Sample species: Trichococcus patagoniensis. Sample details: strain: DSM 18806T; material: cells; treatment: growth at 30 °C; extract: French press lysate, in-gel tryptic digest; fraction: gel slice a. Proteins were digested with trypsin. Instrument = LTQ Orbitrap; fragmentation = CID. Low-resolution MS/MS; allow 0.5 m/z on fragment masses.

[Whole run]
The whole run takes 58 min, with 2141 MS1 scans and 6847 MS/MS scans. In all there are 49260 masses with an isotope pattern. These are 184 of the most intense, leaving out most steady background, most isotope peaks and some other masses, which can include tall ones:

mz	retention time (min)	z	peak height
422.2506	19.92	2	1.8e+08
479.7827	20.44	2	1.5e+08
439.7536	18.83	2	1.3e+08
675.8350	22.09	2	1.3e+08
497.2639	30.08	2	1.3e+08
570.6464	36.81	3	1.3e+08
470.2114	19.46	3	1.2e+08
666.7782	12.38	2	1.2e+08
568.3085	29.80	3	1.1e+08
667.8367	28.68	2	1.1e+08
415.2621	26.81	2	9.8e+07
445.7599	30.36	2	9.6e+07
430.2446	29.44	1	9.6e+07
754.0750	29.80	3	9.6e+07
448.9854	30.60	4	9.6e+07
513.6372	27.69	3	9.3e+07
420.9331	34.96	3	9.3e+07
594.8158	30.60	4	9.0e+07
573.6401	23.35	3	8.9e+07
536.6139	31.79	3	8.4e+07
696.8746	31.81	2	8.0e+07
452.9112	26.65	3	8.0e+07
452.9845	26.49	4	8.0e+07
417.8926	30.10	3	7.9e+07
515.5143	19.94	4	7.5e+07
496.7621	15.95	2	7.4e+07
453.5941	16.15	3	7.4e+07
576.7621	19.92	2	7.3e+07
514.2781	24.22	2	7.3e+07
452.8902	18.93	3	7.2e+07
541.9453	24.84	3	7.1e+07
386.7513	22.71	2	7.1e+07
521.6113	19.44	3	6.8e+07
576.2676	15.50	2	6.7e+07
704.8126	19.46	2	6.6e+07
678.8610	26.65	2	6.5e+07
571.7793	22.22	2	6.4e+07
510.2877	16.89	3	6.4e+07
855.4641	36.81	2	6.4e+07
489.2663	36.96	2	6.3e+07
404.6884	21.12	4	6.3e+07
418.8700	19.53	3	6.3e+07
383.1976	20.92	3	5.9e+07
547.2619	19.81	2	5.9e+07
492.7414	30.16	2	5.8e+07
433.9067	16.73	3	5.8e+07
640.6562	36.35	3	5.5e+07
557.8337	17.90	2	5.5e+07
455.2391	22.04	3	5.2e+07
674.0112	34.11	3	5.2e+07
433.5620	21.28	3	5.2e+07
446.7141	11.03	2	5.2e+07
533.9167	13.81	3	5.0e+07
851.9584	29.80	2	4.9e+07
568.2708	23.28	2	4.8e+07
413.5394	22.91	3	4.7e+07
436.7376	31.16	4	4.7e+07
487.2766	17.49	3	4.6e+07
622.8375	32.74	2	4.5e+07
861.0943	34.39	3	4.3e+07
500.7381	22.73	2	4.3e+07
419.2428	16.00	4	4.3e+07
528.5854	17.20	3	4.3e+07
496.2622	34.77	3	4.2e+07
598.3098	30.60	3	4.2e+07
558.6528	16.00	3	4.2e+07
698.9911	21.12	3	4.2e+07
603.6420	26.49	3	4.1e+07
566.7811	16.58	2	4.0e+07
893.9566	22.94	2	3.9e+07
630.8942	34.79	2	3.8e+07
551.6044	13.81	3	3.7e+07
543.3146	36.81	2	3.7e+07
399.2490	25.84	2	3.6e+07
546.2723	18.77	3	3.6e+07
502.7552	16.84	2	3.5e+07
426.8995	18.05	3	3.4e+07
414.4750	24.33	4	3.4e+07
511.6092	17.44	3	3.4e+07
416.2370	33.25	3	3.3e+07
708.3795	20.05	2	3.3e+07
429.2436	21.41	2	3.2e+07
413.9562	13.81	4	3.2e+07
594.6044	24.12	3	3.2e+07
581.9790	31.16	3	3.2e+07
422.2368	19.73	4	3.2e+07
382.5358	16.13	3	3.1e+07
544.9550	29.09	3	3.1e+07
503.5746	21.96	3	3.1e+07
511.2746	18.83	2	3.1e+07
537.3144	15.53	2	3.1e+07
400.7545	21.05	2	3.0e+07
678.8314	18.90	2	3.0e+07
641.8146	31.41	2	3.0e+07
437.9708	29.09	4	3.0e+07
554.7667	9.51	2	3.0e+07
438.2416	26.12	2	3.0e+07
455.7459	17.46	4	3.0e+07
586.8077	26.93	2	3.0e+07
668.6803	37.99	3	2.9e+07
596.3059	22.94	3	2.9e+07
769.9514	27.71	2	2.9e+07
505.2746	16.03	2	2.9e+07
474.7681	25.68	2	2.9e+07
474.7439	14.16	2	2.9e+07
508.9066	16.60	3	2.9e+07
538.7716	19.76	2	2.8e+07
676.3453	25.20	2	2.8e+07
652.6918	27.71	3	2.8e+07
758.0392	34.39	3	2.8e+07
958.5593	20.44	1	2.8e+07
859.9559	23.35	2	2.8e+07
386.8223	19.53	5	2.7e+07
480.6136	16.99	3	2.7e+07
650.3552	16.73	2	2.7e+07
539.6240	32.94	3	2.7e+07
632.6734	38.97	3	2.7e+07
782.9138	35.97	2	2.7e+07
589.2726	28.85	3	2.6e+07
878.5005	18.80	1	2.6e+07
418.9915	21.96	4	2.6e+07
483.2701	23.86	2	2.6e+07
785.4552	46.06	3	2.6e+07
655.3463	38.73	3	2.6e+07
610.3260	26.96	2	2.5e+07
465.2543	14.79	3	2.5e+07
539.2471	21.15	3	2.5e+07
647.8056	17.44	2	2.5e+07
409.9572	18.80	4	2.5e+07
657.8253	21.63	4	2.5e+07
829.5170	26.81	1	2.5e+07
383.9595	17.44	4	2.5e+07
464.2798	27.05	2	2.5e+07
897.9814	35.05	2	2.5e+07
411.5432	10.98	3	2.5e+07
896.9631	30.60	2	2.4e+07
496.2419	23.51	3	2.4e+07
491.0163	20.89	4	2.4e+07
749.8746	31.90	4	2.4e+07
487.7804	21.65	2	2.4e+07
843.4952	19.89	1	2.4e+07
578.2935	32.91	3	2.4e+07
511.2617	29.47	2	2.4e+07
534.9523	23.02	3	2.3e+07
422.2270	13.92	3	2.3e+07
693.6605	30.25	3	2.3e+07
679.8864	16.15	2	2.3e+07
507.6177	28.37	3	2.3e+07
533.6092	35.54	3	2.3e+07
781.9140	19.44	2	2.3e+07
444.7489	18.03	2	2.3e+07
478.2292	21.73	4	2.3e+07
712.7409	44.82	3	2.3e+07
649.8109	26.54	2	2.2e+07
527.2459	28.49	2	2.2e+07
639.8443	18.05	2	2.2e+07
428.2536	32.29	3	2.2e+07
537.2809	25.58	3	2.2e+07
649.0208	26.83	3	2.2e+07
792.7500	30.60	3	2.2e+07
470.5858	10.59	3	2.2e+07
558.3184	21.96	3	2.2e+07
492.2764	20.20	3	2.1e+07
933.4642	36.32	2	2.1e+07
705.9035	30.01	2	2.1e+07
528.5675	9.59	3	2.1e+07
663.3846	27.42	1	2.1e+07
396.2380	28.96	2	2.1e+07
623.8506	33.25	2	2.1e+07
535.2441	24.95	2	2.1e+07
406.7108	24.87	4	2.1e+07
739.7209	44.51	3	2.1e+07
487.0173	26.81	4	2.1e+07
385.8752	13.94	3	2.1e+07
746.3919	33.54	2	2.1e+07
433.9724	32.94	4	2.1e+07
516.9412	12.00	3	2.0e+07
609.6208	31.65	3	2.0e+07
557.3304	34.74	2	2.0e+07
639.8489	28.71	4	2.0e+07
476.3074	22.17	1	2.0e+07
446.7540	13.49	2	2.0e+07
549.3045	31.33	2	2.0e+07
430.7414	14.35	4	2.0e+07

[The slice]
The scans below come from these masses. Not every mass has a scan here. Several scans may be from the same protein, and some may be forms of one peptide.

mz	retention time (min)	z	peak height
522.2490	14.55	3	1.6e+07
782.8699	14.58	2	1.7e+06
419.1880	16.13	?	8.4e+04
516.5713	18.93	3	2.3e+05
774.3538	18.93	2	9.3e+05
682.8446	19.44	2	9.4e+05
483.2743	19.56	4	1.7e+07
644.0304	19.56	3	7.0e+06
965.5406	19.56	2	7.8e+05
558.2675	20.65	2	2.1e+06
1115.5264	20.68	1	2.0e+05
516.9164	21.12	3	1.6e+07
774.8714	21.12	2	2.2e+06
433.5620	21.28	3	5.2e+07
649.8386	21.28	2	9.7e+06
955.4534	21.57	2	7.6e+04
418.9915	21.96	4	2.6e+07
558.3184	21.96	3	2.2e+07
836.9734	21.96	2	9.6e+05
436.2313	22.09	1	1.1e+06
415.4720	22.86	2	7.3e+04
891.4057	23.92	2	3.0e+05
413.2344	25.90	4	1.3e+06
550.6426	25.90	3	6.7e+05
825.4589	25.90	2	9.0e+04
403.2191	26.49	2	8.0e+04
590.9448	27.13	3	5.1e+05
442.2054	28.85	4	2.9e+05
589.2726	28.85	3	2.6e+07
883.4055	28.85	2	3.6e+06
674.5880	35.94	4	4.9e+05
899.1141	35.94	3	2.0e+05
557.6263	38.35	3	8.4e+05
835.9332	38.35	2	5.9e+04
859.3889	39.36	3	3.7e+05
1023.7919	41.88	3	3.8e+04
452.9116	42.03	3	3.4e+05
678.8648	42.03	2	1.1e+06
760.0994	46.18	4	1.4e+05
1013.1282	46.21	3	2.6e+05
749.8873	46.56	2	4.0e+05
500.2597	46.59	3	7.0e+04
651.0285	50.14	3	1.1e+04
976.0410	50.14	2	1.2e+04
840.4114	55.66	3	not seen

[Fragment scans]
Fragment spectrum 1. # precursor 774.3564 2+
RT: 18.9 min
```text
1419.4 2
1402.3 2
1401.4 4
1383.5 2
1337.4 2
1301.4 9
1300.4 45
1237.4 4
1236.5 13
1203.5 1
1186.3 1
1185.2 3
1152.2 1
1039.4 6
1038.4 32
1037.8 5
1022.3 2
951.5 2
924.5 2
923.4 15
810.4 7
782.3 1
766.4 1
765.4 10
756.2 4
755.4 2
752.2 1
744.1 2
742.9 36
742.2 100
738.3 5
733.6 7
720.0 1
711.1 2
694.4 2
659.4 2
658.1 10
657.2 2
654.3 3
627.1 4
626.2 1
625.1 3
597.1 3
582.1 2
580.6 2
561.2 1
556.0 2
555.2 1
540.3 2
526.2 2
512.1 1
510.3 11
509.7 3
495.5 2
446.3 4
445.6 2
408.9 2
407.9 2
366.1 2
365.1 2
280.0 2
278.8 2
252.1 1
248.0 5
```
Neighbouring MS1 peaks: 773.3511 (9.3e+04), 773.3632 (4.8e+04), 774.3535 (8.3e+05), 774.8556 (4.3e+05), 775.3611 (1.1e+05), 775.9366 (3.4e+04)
What each peak is:
mz,ion
248.0,y2
510.3,y4
625.1,y5
738.3,y6
951.5,y9
526.2,b4
597.1,b5
810.4,b8
923.4,b9
1038.4,b10
1300.4,b12
1401.4,b13
1383.5,b13-18
765.4,precursor-18^2
924.5,b9+i
1039.4,b10+i
1301.4,b12+i
1402.3,b13+i
Top candidate: (pyro)-QEREAGGVLDM(ox)DTK, 99%
Protein: Formate acetyltransferase (C8U37_10827, A0A2T5IKY9)

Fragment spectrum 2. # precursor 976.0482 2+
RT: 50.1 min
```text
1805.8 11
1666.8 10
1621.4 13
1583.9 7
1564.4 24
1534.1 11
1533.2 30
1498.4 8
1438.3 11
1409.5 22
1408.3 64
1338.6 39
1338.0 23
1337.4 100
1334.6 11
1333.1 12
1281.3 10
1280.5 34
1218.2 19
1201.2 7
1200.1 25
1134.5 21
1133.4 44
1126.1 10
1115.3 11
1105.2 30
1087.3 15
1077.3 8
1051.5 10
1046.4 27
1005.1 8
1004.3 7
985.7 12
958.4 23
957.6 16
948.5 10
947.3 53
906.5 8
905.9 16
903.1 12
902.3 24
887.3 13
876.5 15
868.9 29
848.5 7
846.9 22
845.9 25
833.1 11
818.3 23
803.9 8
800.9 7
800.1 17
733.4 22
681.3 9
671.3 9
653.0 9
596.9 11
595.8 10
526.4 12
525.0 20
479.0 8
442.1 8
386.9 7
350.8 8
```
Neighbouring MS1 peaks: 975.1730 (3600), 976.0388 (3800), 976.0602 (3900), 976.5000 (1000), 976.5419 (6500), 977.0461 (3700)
What each peak is:
mz,ion
947.3,y9
1046.4,y10
1133.4,y11
1280.5,y12
1337.4,y13
1408.3,y14
1564.4,y16
868.9,y18^2
386.9,b4
671.3,b8
818.3,b9
1004.3,b11
1105.2,b12
1115.3,y11-18
525.0,b6-18
653.0,b8-18
800.1,b9-18
887.3,b10-18
1087.3,b12-18
948.5,y9+i
1134.5,y11+i
1281.3,y12+i
1409.5,y14+i
Top candidate: TLATGVAGFSVTIDSLSAIK, 99%
Protein: Formate acetyltransferase (C8U37_10827, A0A2T5IKY9)

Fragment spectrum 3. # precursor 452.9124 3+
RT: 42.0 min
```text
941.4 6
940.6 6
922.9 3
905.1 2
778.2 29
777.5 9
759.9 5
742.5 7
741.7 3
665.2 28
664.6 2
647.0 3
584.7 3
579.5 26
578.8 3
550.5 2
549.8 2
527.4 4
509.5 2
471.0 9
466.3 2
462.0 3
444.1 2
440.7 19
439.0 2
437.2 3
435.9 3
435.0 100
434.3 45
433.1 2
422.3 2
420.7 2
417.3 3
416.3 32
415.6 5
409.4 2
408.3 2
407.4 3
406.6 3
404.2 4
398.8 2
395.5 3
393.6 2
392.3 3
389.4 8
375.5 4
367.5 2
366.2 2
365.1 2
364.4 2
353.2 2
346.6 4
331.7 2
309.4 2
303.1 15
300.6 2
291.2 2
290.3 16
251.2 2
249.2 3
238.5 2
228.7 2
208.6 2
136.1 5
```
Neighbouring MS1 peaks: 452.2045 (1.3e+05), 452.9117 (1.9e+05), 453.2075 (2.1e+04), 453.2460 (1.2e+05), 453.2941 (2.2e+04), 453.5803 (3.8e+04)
What each peak is:
mz,ion
303.1,y2
416.3,y3
579.5,y4
346.6,y5^2
404.2,y6^2
584.7,y9^2
665.2,b6
778.2,b7
389.4,b7^2
941.4,b8
471.0,b8^2
290.3,y4^2 or b3
136.1,Imm-Y
417.3,y3+i
Top candidate: TSTFLDIYIQR, 99%
Protein: Formate acetyltransferase (C8U37_10827, A0A2T5IKY9)

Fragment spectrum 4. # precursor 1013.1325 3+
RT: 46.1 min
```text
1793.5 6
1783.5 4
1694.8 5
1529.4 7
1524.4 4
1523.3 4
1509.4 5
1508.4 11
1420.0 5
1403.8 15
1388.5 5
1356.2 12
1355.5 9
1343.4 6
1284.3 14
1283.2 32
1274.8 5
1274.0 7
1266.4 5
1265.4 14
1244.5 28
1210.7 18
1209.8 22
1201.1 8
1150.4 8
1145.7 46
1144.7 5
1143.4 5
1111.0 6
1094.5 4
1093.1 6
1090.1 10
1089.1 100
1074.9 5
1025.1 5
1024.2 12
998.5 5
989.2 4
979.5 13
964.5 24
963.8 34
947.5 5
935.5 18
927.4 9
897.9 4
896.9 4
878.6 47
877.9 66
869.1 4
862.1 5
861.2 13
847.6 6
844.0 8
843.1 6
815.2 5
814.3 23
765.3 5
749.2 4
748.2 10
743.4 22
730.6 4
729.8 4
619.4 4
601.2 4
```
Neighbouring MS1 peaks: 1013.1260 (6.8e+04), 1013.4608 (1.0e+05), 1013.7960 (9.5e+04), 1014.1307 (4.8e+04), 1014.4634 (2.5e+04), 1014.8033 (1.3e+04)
What each peak is:
mz,ion
743.4,y7
814.3,y8
927.4,y9
1143.4,y11
1244.5,y12
1343.4,y13
1529.4,y14
765.3,y14^2
877.9,y16^2
935.5,y17^2
963.8,y18^2
1089.1,y20^2
1145.7,y21^2
1209.8,y22^2
1274.0,y23^2
1355.5,y24^2
1420.0,y25^2
979.5,y26^3
748.2,b6
861.2,b7
1024.2,b8
1283.2,b11
1508.4,b13
1694.8,b14
1793.5,b15
1403.8,b25^2
601.2,b5-18
1150.4,b10-18
749.2,b6+i
815.2,y8+i
862.1,b7+i
1025.1,b8+i
1284.3,b11+i
1509.4,b13+i
Top candidate: TPEYQELYSGDPQWVTESIAGMAHDGR, 99%
Protein: Formate acetyltransferase (C8U37_10827, A0A2T5IKY9)

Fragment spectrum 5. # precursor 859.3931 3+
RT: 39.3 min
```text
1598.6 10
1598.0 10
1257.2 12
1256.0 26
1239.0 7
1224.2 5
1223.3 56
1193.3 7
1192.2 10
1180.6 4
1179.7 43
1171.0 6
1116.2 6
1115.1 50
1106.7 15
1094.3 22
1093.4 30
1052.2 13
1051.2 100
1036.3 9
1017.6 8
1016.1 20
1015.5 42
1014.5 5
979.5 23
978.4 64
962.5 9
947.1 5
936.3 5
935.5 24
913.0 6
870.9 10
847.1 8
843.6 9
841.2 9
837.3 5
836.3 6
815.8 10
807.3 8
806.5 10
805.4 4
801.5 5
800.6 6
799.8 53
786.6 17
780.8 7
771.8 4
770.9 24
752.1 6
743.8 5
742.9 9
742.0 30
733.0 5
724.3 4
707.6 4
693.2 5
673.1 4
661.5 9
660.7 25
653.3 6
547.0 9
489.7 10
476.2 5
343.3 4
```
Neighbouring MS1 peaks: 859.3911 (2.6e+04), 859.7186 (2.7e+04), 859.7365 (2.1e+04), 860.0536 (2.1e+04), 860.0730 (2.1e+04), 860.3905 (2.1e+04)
What each peak is:
mz,ion
653.3,y5
752.1,y6
978.4,y8
660.7,y11^2
770.9,y13^2
806.5,y14^2
870.9,y15^2
935.5,y16^2
1015.5,y17^2
1051.2,y18^2
1115.1,y19^2
1179.7,y20^2
786.6,y20^3
1223.3,y21^2
815.8,y21^3
476.2,b4
547.0,b5
836.3,b7
1036.3,b9
1598.6,b14
799.8,b14^2
913.0,b16^2
962.5,b17^2
947.1,b8-18
742.0,b13^2 or y12^2
1093.4,y9 or b10
979.5,y8+i
Top candidate: MSEQAC(cam)EEAGYKVDPEVSMIFR, 99%
Protein: Formate acetyltransferase (C8U37_10827, A0A2T5IKY9)

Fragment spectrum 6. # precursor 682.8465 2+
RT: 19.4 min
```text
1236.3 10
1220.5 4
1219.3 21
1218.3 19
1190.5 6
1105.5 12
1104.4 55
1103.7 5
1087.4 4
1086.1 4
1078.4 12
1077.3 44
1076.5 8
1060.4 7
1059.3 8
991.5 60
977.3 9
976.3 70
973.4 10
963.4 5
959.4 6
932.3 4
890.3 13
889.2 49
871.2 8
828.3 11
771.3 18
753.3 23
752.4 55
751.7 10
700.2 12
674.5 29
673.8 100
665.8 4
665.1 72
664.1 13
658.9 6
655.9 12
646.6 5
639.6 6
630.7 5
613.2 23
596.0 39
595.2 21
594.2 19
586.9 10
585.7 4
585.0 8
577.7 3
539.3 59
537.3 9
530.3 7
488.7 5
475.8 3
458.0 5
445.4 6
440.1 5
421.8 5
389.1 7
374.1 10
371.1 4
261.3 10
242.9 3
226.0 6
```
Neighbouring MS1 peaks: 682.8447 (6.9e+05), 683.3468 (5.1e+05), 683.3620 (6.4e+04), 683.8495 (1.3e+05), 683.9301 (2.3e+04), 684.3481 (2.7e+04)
What each peak is:
mz,ion
374.1,y3
537.3,y4
594.2,y5
665.1,y6
752.4,y7
889.2,y8
445.4,y8^2
976.3,y9
488.7,y9^2
1077.3,y10
539.3,y10^2
596.0,y11^2
389.1,b4
613.2,b6
700.2,b7
771.3,b8
828.3,b9
991.5,b10
1104.4,b11
1218.3,b12
242.9,y2-18
871.2,y8-18
959.4,y9-17
1059.3,y10-18
586.9,y11-18^2
371.1,b4-18
458.0,b5-18
595.2,b6-18
973.4,b10-18
963.4,a10
673.8,precursor-18^2
890.3,y8+i
977.3,y9+i
1078.4,y10+i
1105.5,b11+i
Top candidate: SSITSHSAGYLNK, 99%
Protein: Formate acetyltransferase (C8U37_10827, A0A2T5IKY9)

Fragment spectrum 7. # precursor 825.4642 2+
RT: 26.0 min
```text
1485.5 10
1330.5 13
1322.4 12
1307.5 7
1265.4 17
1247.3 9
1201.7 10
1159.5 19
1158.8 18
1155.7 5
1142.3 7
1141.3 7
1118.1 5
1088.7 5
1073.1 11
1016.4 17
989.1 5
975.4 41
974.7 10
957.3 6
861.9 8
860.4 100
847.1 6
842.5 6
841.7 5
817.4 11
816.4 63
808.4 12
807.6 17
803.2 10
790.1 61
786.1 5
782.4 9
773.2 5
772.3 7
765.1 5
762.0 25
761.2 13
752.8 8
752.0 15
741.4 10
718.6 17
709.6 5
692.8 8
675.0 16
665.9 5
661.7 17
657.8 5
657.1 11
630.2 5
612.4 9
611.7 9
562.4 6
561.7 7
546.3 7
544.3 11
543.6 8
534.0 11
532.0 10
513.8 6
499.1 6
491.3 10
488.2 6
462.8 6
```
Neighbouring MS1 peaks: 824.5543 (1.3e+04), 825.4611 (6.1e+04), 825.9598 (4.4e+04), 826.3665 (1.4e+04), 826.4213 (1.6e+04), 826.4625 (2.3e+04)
What each peak is:
mz,ion
532.0,y4
803.2,y7
860.4,y8
975.4,y9
488.2,y9^2
1159.5,y11
1322.4,y12
661.7,y12^2
718.6,y13^2
491.3,b4
675.0,b6
790.1,b7
847.1,b8
1247.3,b12
630.2,y5-17
786.1,y7-17
842.5,y8-18
957.3,y9-18
657.1,b6-18
772.3,b7-18
1485.5,b14-18
816.4,precursor-18^2
Top candidate: TLLYAIN(deam)GGVDEKKK, 99%
Protein: Formate acetyltransferase (C8U37_10827, A0A2T5IKY9)

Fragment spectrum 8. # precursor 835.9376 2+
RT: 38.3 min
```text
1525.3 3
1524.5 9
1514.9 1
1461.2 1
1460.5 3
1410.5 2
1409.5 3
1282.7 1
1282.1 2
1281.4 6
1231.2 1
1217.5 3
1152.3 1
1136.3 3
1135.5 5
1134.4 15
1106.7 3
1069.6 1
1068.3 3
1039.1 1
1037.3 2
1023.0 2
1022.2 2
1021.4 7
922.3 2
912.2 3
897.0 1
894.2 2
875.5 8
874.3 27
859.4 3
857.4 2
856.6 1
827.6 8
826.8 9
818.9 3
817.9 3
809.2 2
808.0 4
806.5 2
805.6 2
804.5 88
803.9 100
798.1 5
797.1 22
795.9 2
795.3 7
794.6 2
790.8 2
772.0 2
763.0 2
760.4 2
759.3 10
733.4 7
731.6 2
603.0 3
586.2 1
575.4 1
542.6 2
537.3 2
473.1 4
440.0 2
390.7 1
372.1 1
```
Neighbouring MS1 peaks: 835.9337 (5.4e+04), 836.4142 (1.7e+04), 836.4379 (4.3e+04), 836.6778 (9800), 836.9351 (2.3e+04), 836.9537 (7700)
What each peak is:
mz,ion
797.1,y6
912.2,y7
1068.3,y9
603.0,b5
759.3,b7
874.3,b8
1021.4,b9
1134.4,b10
1281.4,b11
1409.5,b12
1524.5,b13
826.8,precursor-18^2
760.4,b7+i
798.1,y6+i
875.5,b8+i
1022.2,b9+i
1135.5,b10+i
1410.5,b12+i
1525.3,b13+i
Top candidate: RVALYGVDFLM(ox)QDK, 99%
Protein: Formate acetyltransferase (C8U37_10827, A0A2T5IKY9)

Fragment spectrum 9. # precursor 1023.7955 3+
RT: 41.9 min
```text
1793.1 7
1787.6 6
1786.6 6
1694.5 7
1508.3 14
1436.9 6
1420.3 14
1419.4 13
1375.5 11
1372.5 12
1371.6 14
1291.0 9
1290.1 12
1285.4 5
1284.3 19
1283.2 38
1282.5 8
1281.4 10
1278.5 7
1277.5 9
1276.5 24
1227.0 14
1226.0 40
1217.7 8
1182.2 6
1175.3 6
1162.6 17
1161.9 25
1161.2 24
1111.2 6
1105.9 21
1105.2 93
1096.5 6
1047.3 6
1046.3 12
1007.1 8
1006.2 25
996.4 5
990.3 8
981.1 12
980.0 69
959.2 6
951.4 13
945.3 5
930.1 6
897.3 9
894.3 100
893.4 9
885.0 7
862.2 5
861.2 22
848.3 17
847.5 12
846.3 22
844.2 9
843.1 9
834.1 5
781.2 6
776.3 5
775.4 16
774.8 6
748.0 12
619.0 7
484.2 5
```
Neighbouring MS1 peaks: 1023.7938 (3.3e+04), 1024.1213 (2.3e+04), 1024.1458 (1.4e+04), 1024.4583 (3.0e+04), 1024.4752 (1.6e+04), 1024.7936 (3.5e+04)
Against scan 4, the neutral mass is about 31.99 Da heavier. Shared peaks include that scan's b6, b7, b11, b13 and b14. Shifted by that mass, divided by the ion's charge: that scan's b25^2 to 1419.4, y8 to 846.3, y9 to 959.2, y11 to 1175.3, y12 to 1276.5.
What each peak is:
mz,ion
484.2,y4
846.3,y8
959.2,y9
1046.3,y10
1175.3,y11
1276.5,y12
1375.5,y13
781.2,y14^2
1786.6,y16
894.3,y16^2
951.4,y17^2
980.0,y18^2
1105.2,y20^2
1161.9,y21^2
774.8,y21^3
1226.0,y22^2
1290.1,y23^2
1371.6,y24^2
990.3,y26^3
619.0,b5
748.0,b6
861.2,b7
1111.2,b9
1283.2,b11
1508.3,b13
1694.5,b14
848.3,b14^2
897.3,b15^2
1419.4,b25^2
843.1,b7-18
1006.2,b8-18
996.4,a8
847.5,y8+i
862.2,b7+i
1047.3,y10+i
1277.5,y12+i
1284.3,b11+i
1787.6,y16+i
Top candidate: TPEYQELYSGDPQWVTESIAGM(diox)AHDGR, 85%
Protein: Formate acetyltransferase (C8U37_10827, A0A2T5IKY9)

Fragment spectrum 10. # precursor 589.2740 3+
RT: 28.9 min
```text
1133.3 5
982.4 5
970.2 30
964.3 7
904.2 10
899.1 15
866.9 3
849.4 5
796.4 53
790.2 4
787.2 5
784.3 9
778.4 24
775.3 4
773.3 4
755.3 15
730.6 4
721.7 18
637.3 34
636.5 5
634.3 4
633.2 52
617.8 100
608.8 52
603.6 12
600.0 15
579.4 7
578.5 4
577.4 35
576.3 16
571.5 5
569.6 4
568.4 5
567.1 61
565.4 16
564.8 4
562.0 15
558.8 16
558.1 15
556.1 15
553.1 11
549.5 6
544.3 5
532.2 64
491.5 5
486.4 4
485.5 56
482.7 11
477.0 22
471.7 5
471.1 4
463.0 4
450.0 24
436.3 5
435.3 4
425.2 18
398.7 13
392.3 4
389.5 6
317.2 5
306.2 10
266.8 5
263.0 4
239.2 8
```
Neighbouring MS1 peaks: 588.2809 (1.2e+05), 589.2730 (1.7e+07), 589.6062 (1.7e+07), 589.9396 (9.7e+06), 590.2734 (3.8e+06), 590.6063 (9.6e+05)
What each peak is:
mz,ion
306.2,y2
435.3,y3
532.2,y4
266.8,y4^2
633.2,y5
317.2,y5^2
398.7,y6^2
982.4,y8
565.4,y9^2
239.2,b2
637.3,b6
784.3,b7
450.0,b8^2
970.2,b9
485.5,b9^2
567.1,b10^2
617.8,b11^2
778.4,y6-18
425.2,y7-18^2
482.7,y8-18^2
755.3,y13-18^2
608.8,b11-18^2
721.7,b13-18^2
796.4,y6 or b14^2
Top candidate: THNQGVFDAYTPEMR, 99%
Protein: Formate acetyltransferase (C8U37_10827, A0A2T5IKY9)

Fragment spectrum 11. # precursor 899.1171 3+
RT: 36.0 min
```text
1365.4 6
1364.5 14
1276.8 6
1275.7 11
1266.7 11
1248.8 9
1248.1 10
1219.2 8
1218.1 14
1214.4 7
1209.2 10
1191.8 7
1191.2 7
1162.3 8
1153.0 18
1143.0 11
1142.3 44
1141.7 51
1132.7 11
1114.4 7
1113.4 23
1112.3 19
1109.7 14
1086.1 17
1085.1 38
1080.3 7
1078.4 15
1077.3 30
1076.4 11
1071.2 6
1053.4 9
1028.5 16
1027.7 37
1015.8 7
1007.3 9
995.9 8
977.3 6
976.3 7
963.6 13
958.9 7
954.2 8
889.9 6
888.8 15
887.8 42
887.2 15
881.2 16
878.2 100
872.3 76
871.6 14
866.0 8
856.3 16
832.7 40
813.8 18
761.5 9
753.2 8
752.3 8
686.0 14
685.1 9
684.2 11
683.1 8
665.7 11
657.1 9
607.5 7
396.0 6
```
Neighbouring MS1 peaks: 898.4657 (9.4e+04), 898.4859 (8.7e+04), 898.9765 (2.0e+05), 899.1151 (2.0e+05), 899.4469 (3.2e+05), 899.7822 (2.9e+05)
Compared with scan 6, this peptide measures about 1330.65 Da heavier. The peaks in common include that scan's y7, y9 and y10.
What each peak is:
mz,ion
752.3,y7
976.3,y9
1077.3,y10
683.1,y13^2
954.2,y18^2
1027.7,y19^2
1085.1,y20^2
1141.7,y21^2
1191.2,y22^2
1248.1,y24^2
832.7,y24^3
856.3,y25^3
1080.3,b22^2
1218.1,b24^2
1132.7,y21-18^2
963.6,b19-18^2
1071.2,b22-18^2
1209.2,b24-18^2
761.5,y21^3 or a8
1078.4,y10+i
Top candidate: EAGGVLDM(ox)DTKVVSSITSHSAGYLNK, 99%
Protein: Formate acetyltransferase (C8U37_10827, A0A2T5IKY9)

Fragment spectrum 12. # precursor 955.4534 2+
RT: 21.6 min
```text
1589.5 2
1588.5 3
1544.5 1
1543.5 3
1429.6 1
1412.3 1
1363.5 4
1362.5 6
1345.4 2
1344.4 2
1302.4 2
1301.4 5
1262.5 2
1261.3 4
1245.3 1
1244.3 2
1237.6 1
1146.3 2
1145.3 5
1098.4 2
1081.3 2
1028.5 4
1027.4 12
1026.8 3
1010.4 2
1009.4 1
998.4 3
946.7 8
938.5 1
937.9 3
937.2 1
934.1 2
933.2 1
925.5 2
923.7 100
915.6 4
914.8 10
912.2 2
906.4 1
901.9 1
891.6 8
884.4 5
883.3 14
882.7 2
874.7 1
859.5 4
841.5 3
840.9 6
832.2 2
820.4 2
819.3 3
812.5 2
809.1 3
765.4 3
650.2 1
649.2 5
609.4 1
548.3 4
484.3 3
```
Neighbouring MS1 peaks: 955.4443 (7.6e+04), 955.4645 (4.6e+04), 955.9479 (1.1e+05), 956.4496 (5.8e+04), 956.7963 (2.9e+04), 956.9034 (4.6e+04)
What each peak is:
mz,ion
548.3,y4
883.3,y7
998.4,y8
1145.3,y9
1301.4,y11
1543.5,y13
840.9,y14^2
891.6,y15^2
765.4,b7
1027.4,b9
1261.3,b11
1362.5,b12
1588.5,b14
1344.4,b12-18
1028.5,b9+i
1146.3,y9+i
1262.5,b11+i
1302.4,y11+i
1363.5,b12+i
1544.5,y13+i
1589.5,b14+i
Top candidate: KTHNQGVFDAYTPEM(ox)R, 99%
Protein: Formate acetyltransferase (C8U37_10827, A0A2T5IKY9)

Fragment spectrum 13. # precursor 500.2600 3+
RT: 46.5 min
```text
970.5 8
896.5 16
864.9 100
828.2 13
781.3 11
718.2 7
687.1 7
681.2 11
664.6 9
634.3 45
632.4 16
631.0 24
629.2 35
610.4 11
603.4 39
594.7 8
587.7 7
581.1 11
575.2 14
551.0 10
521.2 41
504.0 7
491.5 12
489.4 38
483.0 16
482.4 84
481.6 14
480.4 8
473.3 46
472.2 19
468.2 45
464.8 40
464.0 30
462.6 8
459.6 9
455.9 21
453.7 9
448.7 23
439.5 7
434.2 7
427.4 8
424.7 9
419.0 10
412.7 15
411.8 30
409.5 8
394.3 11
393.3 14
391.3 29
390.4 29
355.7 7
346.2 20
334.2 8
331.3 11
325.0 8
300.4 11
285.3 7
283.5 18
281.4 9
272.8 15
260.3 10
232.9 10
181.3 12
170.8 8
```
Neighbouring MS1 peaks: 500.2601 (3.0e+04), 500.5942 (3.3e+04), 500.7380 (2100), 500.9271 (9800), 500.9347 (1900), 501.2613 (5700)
What each peak is:
mz,ion
521.2,y4
634.3,y5
781.3,y6
391.3,y6^2
896.5,y7
448.7,y7^2
603.4,b6
610.4,b11-18^2
Top candidate: VALYGVDFLMQDK, 99%
Protein: Formate acetyltransferase (C8U37_10827, A0A2T5IKY9)

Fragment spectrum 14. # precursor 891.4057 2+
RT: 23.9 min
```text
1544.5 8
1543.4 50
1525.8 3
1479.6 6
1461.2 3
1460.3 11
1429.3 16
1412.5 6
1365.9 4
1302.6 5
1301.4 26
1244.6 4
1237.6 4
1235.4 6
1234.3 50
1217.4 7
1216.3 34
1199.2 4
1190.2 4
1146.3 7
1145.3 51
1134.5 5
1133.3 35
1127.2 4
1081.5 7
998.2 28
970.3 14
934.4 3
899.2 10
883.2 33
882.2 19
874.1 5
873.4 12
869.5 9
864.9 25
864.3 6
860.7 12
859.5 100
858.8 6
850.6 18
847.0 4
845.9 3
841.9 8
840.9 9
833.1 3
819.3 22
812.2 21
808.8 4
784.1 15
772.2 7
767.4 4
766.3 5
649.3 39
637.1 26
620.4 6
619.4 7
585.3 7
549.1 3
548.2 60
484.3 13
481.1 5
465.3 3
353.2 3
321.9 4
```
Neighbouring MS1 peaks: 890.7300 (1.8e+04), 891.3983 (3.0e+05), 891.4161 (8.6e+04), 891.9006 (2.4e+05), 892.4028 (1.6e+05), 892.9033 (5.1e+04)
Relative to scan 10, this peptide measures about 16.00 Da heavier. The peaks in common include that scan's b6, b7 and b9. Moved by the same mass: that scan's y2 to 321.9, y4 to 548.2, y5 to 649.3, y8 to 998.2.
What each peak is:
mz,ion
321.9,y2
548.2,y4
649.3,y5
812.2,y6
883.2,y7
998.2,y8
1145.3,y9
1301.4,y11
1429.3,y12
1543.4,y13
772.2,y13^2
840.9,y14^2
481.1,b4
637.1,b6
784.1,b7
899.2,b8
970.3,b9
1133.3,b10
1234.3,b11
1412.5,y12-17
1216.3,b11-18
549.1,y4+i
1146.3,y9+i
1235.4,b11+i
1302.6,y11+i
1544.5,y13+i
Top candidate: THNQGVFDAYTPEM(ox)R, 99%
Protein: Formate acetyltransferase (C8U37_10827, A0A2T5IKY9)

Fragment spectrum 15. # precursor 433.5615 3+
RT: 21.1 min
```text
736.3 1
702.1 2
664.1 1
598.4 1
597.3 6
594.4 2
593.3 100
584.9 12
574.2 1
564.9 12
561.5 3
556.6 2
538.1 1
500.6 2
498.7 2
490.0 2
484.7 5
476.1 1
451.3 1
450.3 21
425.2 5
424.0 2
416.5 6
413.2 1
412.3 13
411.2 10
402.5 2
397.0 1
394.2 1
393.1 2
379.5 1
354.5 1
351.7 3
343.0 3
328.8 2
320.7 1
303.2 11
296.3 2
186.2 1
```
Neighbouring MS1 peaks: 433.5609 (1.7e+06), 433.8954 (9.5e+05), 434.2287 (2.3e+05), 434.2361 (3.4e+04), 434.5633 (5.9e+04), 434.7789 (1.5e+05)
What each peak is:
mz,ion
303.2,y3
450.3,y4
597.3,y5
500.6,y8^2
564.9,y9^2
593.3,y10^2
351.7,b6^2
425.2,b7^2
451.3,y4+i
598.4,y5+i
Top candidate: IGKQM(ox)QFFGAR, 99%
Protein: Formate acetyltransferase (C8U37_10827, A0A2T5IKY9)

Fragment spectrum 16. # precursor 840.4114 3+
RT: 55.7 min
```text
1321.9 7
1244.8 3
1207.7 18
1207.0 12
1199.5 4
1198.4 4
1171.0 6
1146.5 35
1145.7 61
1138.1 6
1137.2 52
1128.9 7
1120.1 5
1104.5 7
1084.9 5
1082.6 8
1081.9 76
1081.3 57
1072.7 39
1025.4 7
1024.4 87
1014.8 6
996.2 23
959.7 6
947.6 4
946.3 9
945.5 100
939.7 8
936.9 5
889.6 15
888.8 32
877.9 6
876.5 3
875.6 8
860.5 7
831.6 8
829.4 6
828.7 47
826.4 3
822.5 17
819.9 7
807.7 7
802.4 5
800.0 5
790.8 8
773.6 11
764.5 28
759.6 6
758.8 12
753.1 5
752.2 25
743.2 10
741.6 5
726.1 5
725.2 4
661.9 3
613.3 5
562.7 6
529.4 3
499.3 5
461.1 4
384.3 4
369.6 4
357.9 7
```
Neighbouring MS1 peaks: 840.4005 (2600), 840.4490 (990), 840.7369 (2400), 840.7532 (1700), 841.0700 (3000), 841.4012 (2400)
What each peak is:
mz,ion
875.6,y7
773.6,y13^2
888.8,y15^2
945.5,y16^2
996.2,y17^2
1024.4,y18^2
1081.9,y19^2
1145.7,y20^2
764.5,y20^3
529.4,b5
743.2,b7
1137.2,y20-18^2
613.3,b6-17
826.4,b8-18
876.5,y7+i
Top candidate: DLENGTLTEETAQEIVDHFVMK, 90%
Protein: Formate acetyltransferase (C8U37_10827, A0A2T5IKY9)

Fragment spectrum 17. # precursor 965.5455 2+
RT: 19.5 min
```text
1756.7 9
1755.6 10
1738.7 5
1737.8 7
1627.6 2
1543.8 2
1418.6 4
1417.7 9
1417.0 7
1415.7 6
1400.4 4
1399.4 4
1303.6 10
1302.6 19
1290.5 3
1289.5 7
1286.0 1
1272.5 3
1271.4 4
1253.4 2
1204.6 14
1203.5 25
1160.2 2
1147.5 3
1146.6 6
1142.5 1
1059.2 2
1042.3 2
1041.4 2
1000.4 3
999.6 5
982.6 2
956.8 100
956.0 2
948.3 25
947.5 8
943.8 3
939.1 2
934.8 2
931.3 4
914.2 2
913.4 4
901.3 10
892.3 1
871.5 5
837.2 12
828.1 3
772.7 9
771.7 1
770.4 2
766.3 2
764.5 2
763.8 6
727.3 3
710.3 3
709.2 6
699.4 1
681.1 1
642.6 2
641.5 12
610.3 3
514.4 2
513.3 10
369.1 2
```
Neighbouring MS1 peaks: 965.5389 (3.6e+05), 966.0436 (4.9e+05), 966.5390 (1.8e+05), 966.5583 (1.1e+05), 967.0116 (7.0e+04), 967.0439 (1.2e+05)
What each peak is:
mz,ion
513.3,y4
641.5,y5
770.4,y6
871.5,y7
999.6,y8
1146.6,y9
1203.5,y10
1302.6,y11
1415.7,y12
772.7,y13^2
837.2,y14^2
901.3,y15^2
727.3,b6
931.3,b8
1289.5,b11
1417.7,b12
1755.6,b15
369.1,b3-18
610.3,b5-18
766.3,b7-18
913.4,b8-18
1041.4,b9-18
1042.3,b9-17
1142.5,b10-18
1271.4,b11-18
1737.8,b15-18
956.8,precursor-18^2
514.4,y4+i
642.6,y5+i
1000.4,y8+i
1147.5,y9+i
1204.6,y10+i
1290.5,b11+i
1303.6,y11+i
1418.6,b12+i
1756.7,b15+i
Top candidate: EKEQIVGFQTEKPLKR, 99%
Protein: Formate acetyltransferase (C8U37_10827, A0A2T5IKY9)

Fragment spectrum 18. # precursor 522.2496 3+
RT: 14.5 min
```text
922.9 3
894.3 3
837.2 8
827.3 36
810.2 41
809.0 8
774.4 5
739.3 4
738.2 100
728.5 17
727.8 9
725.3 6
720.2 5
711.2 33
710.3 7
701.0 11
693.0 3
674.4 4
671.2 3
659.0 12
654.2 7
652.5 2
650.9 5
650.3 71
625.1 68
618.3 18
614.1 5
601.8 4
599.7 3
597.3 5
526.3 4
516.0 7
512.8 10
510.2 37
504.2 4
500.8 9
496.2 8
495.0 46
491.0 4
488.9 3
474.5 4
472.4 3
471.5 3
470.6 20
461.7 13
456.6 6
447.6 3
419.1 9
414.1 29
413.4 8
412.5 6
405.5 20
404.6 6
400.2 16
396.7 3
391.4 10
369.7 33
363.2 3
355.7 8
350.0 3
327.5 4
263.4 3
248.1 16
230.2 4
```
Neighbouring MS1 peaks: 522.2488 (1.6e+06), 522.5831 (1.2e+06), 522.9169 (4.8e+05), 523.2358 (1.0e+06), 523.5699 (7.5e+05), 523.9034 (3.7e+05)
Compared with scan 1, this peptide measures about 17.03 Da heavier. The peaks in common include that scan's y2, y4, y5 and y6. Moved by the same mass: scan 1's b5 to 614.1, b8 to 827.3.
What each peak is:
mz,ion
248.1,y2
363.2,y3
510.2,y4
625.1,y5
738.2,y6
369.7,y6^2
837.2,y7
419.1,y7^2
894.3,y8
447.6,y8^2
614.1,b5
671.2,b6
827.3,b8
470.6,b9^2
601.8,b11^2
659.0,b12^2
720.2,y6-18
355.7,b7-18^2
461.7,b9-18^2
650.3,b12-18^2
414.1,b3 or b8^2
739.3,y6+i
Top candidate: QEREAGGVLDM(ox)DTK, 99%
Protein: Formate acetyltransferase (C8U37_10827, A0A2T5IKY9)

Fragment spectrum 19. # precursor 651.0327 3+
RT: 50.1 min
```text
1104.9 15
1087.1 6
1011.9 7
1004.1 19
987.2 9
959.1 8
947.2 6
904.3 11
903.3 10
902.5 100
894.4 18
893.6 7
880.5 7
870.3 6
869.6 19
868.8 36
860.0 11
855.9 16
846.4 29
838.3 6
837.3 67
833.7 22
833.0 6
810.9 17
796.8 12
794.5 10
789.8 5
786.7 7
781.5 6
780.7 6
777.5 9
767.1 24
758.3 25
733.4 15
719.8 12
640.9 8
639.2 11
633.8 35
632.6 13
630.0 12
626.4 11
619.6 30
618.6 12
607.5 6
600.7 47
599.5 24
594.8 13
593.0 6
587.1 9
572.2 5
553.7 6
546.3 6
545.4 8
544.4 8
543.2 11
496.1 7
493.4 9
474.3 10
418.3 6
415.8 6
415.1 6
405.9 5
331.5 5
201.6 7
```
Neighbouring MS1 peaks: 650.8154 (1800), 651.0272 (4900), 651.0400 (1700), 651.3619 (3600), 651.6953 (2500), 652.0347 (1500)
What each peak is:
mz,ion
418.3,y4
733.4,y7
474.3,y9^2
640.9,y12^2
833.7,y17^2
868.8,y18^2
543.2,b6
810.9,b17^2
902.5,b19^2
860.0,y18-18^2
600.7,b13-18^2
758.3,b16-18^2
837.3,b18-18^2
846.4,y8 or b18^2
Top candidate: TLATGVAGFSVTIDSLSAIK, 99%
Protein: Formate acetyltransferase (C8U37_10827, A0A2T5IKY9)

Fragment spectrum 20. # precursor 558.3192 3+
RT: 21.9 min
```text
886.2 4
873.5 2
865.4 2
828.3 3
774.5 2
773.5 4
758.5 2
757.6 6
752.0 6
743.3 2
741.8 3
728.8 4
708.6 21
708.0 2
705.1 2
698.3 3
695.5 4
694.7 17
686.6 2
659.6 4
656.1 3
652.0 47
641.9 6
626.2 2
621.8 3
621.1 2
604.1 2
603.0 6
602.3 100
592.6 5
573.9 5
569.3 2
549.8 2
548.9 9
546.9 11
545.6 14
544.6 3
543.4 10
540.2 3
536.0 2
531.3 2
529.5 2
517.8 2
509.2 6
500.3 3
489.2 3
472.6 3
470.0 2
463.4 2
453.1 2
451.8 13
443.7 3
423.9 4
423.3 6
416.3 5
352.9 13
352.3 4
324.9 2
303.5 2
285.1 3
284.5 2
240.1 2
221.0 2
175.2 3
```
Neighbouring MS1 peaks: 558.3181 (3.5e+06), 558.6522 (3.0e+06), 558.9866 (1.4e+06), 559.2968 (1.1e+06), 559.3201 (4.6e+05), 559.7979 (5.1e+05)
What each peak is:
mz,ion
175.2,y1
416.3,y3
573.9,y9^2
602.3,y10^2
652.0,y11^2
708.6,y12^2
Top candidate: EQIVGFQTEKPLKR, 99%
Protein: Formate acetyltransferase (C8U37_10827, A0A2T5IKY9)

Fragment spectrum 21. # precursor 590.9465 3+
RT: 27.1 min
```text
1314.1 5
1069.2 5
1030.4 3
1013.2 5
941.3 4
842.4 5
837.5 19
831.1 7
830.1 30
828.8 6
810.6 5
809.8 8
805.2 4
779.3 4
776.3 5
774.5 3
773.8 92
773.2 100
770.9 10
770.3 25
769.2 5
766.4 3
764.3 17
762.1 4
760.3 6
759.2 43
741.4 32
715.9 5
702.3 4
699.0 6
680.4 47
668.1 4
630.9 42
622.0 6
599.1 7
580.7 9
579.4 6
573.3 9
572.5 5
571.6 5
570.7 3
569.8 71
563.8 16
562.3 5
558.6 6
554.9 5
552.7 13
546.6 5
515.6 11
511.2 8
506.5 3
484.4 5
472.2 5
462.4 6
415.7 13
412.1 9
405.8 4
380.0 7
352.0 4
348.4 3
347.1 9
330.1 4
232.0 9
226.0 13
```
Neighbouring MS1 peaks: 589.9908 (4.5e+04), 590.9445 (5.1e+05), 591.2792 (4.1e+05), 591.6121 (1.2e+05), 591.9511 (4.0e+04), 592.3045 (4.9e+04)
What each peak is:
mz,ion
232.0,y2
347.1,y3
702.3,y6
759.2,y7
830.1,y8
415.7,y8^2
472.2,y9^2
1030.4,y10
515.6,y10^2
580.7,y11^2
630.9,y12^2
680.4,y13^2
773.2,y14^2
837.5,y15^2
226.0,b2
412.1,b3
511.2,b4
741.4,b6
941.3,b8
770.3,b14^2
330.1,y3-17
764.3,y14-18^2
552.7,y15-18^3
760.3,y7+i
831.1,y8+i
Top candidate: PQWVTESIAGM(ox)AHDGR, 99%
Protein: Formate acetyltransferase (C8U37_10827, A0A2T5IKY9)

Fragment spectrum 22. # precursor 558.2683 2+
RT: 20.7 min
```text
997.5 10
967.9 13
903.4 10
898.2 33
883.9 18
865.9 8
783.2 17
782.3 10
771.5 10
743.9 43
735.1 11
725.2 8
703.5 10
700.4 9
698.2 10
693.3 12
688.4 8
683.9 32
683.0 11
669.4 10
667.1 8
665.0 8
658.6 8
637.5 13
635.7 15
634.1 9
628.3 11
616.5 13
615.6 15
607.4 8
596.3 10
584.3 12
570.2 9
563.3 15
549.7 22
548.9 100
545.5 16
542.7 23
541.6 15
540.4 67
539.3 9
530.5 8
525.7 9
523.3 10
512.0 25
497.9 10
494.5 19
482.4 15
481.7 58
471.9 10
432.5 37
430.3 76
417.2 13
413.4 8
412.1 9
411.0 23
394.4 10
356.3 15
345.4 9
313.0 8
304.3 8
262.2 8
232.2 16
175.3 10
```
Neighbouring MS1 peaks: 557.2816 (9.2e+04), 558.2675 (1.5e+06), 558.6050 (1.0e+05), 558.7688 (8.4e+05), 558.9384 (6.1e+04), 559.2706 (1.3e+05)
What each peak is:
mz,ion
232.2,y2
432.5,y4
563.3,y5
634.1,y6
411.0,b4
683.9,b7
667.1,b7-17
548.9,precursor-18^2
412.1,b4+i
Top candidate: (pyro)-QQNGAAMSLGR, 99%
Protein: Formate acetyltransferase (C8U37_10827, A0A2T5IKY9)

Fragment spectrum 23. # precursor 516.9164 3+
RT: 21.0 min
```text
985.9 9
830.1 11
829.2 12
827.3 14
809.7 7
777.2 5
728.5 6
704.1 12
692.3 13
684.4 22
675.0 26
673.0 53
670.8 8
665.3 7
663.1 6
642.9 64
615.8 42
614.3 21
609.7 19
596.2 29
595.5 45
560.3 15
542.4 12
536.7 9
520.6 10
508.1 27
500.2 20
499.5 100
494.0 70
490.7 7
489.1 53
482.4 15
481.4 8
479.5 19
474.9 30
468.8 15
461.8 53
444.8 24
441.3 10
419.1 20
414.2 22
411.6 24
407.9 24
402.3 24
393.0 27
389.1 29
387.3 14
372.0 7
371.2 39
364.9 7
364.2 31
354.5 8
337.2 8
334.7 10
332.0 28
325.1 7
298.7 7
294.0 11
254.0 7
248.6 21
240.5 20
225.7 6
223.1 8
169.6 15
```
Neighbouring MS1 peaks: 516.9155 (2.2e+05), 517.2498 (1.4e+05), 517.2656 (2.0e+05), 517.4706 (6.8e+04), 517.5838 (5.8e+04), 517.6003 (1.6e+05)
Against scan 18, this peptide measures about 16.00 Da lighter. The peaks in common include scan 18's b5 and b8. Moved by the same mass: scan 18's y4 to 494.0.
What each peak is:
mz,ion
494.0,y4
411.6,y7^2
614.3,b5
728.5,b7
364.9,b7^2
827.3,b8
596.2,b5-18
461.8,b9-18^2
414.2,b3 or b8^2
Top candidate: QEREAGGVLDMDTK, 95%
Protein: Formate acetyltransferase (C8U37_10827, A0A2T5IKY9)

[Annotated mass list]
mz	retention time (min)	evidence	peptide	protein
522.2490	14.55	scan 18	QEREAGGVLDM(ox)DTK	Formate acetyltransferase (A0A2T5IKY9)
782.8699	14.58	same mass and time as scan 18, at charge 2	QEREAGGVLDM(ox)DTK	Formate acetyltransferase (A0A2T5IKY9)
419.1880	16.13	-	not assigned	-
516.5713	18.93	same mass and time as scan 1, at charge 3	(pyro)-QEREAGGVLDM(ox)DTK	Formate acetyltransferase (A0A2T5IKY9)
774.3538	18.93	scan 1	(pyro)-QEREAGGVLDM(ox)DTK	Formate acetyltransferase (A0A2T5IKY9)
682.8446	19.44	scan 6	SSITSHSAGYLNK	Formate acetyltransferase (A0A2T5IKY9)
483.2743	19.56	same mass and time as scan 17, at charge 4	EKEQIVGFQTEKPLKR	Formate acetyltransferase (A0A2T5IKY9)
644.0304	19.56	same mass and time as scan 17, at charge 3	EKEQIVGFQTEKPLKR	Formate acetyltransferase (A0A2T5IKY9)
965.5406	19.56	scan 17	EKEQIVGFQTEKPLKR	Formate acetyltransferase (A0A2T5IKY9)
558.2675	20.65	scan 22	(pyro)-QQNGAAMSLGR	Formate acetyltransferase (A0A2T5IKY9)
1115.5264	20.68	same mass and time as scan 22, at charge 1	(pyro)-QQNGAAMSLGR	Formate acetyltransferase (A0A2T5IKY9)
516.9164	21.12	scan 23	QEREAGGVLDMDTK	Formate acetyltransferase (A0A2T5IKY9)
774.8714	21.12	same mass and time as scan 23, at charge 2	QEREAGGVLDMDTK	Formate acetyltransferase (A0A2T5IKY9)
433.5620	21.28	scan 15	IGKQM(ox)QFFGAR	Formate acetyltransferase (A0A2T5IKY9)
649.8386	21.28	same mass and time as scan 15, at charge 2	IGKQM(ox)QFFGAR	Formate acetyltransferase (A0A2T5IKY9)
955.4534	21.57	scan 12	KTHNQGVFDAYTPEM(ox)R	Formate acetyltransferase (A0A2T5IKY9)
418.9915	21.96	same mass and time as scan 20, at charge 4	EQIVGFQTEKPLKR	Formate acetyltransferase (A0A2T5IKY9)
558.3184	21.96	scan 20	EQIVGFQTEKPLKR	Formate acetyltransferase (A0A2T5IKY9)
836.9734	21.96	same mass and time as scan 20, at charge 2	EQIVGFQTEKPLKR	Formate acetyltransferase (A0A2T5IKY9)
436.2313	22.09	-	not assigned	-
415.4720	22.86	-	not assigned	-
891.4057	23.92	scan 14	THNQGVFDAYTPEM(ox)R	Formate acetyltransferase (A0A2T5IKY9)
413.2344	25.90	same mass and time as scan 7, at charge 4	TLLYAIN(deam)GGVDEKKK	Formate acetyltransferase (A0A2T5IKY9)
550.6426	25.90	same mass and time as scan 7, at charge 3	TLLYAIN(deam)GGVDEKKK	Formate acetyltransferase (A0A2T5IKY9)
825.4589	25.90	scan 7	TLLYAIN(deam)GGVDEKKK	Formate acetyltransferase (A0A2T5IKY9)
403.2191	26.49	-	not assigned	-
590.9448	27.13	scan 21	PQWVTESIAGM(ox)AHDGR	Formate acetyltransferase (A0A2T5IKY9)
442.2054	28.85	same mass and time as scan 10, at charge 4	THNQGVFDAYTPEMR	Formate acetyltransferase (A0A2T5IKY9)
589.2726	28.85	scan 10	THNQGVFDAYTPEMR	Formate acetyltransferase (A0A2T5IKY9)
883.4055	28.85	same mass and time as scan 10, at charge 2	THNQGVFDAYTPEMR	Formate acetyltransferase (A0A2T5IKY9)
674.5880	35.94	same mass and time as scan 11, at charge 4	EAGGVLDM(ox)DTKVVSSITSHSAGYLNK	Formate acetyltransferase (A0A2T5IKY9)
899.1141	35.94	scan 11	EAGGVLDM(ox)DTKVVSSITSHSAGYLNK	Formate acetyltransferase (A0A2T5IKY9)
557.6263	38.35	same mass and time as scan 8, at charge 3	RVALYGVDFLM(ox)QDK	Formate acetyltransferase (A0A2T5IKY9)
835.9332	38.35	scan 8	RVALYGVDFLM(ox)QDK	Formate acetyltransferase (A0A2T5IKY9)
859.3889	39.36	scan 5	MSEQAC(cam)EEAGYKVDPEVSMIFR	Formate acetyltransferase (A0A2T5IKY9)
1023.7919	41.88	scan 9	TPEYQELYSGDPQWVTESIAGM(diox)AHDGR	Formate acetyltransferase (A0A2T5IKY9)
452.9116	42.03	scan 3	TSTFLDIYIQR	Formate acetyltransferase (A0A2T5IKY9)
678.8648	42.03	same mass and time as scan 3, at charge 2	TSTFLDIYIQR	Formate acetyltransferase (A0A2T5IKY9)
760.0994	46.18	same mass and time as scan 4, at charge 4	TPEYQELYSGDPQWVTESIAGMAHDGR	Formate acetyltransferase (A0A2T5IKY9)
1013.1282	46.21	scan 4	TPEYQELYSGDPQWVTESIAGMAHDGR	Formate acetyltransferase (A0A2T5IKY9)
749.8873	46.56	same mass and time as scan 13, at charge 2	VALYGVDFLMQDK	Formate acetyltransferase (A0A2T5IKY9)
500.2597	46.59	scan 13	VALYGVDFLMQDK	Formate acetyltransferase (A0A2T5IKY9)
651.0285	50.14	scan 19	TLATGVAGFSVTIDSLSAIK	Formate acetyltransferase (A0A2T5IKY9)
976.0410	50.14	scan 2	TLATGVAGFSVTIDSLSAIK	Formate acetyltransferase (A0A2T5IKY9)
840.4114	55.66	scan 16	DLENGTLTEETAQEIVDHFVMK	Formate acetyltransferase (A0A2T5IKY9)

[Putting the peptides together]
- Scans 1, 2, 3, 4, 5, 6, 7, 8, 9, 10, 11, 12, 13, 14, 15, 16, 17, 18, 19, 20, 21, 22 and 23: 18 peptides of Formate acetyltransferase (C8U37_10827, A0A2T5IKY9). These scans cover residues 56-100, 110-131, 135-150, 176-189, 257-300, 309-335, 413-423, 429-443 and 509-528 of its 742 residues.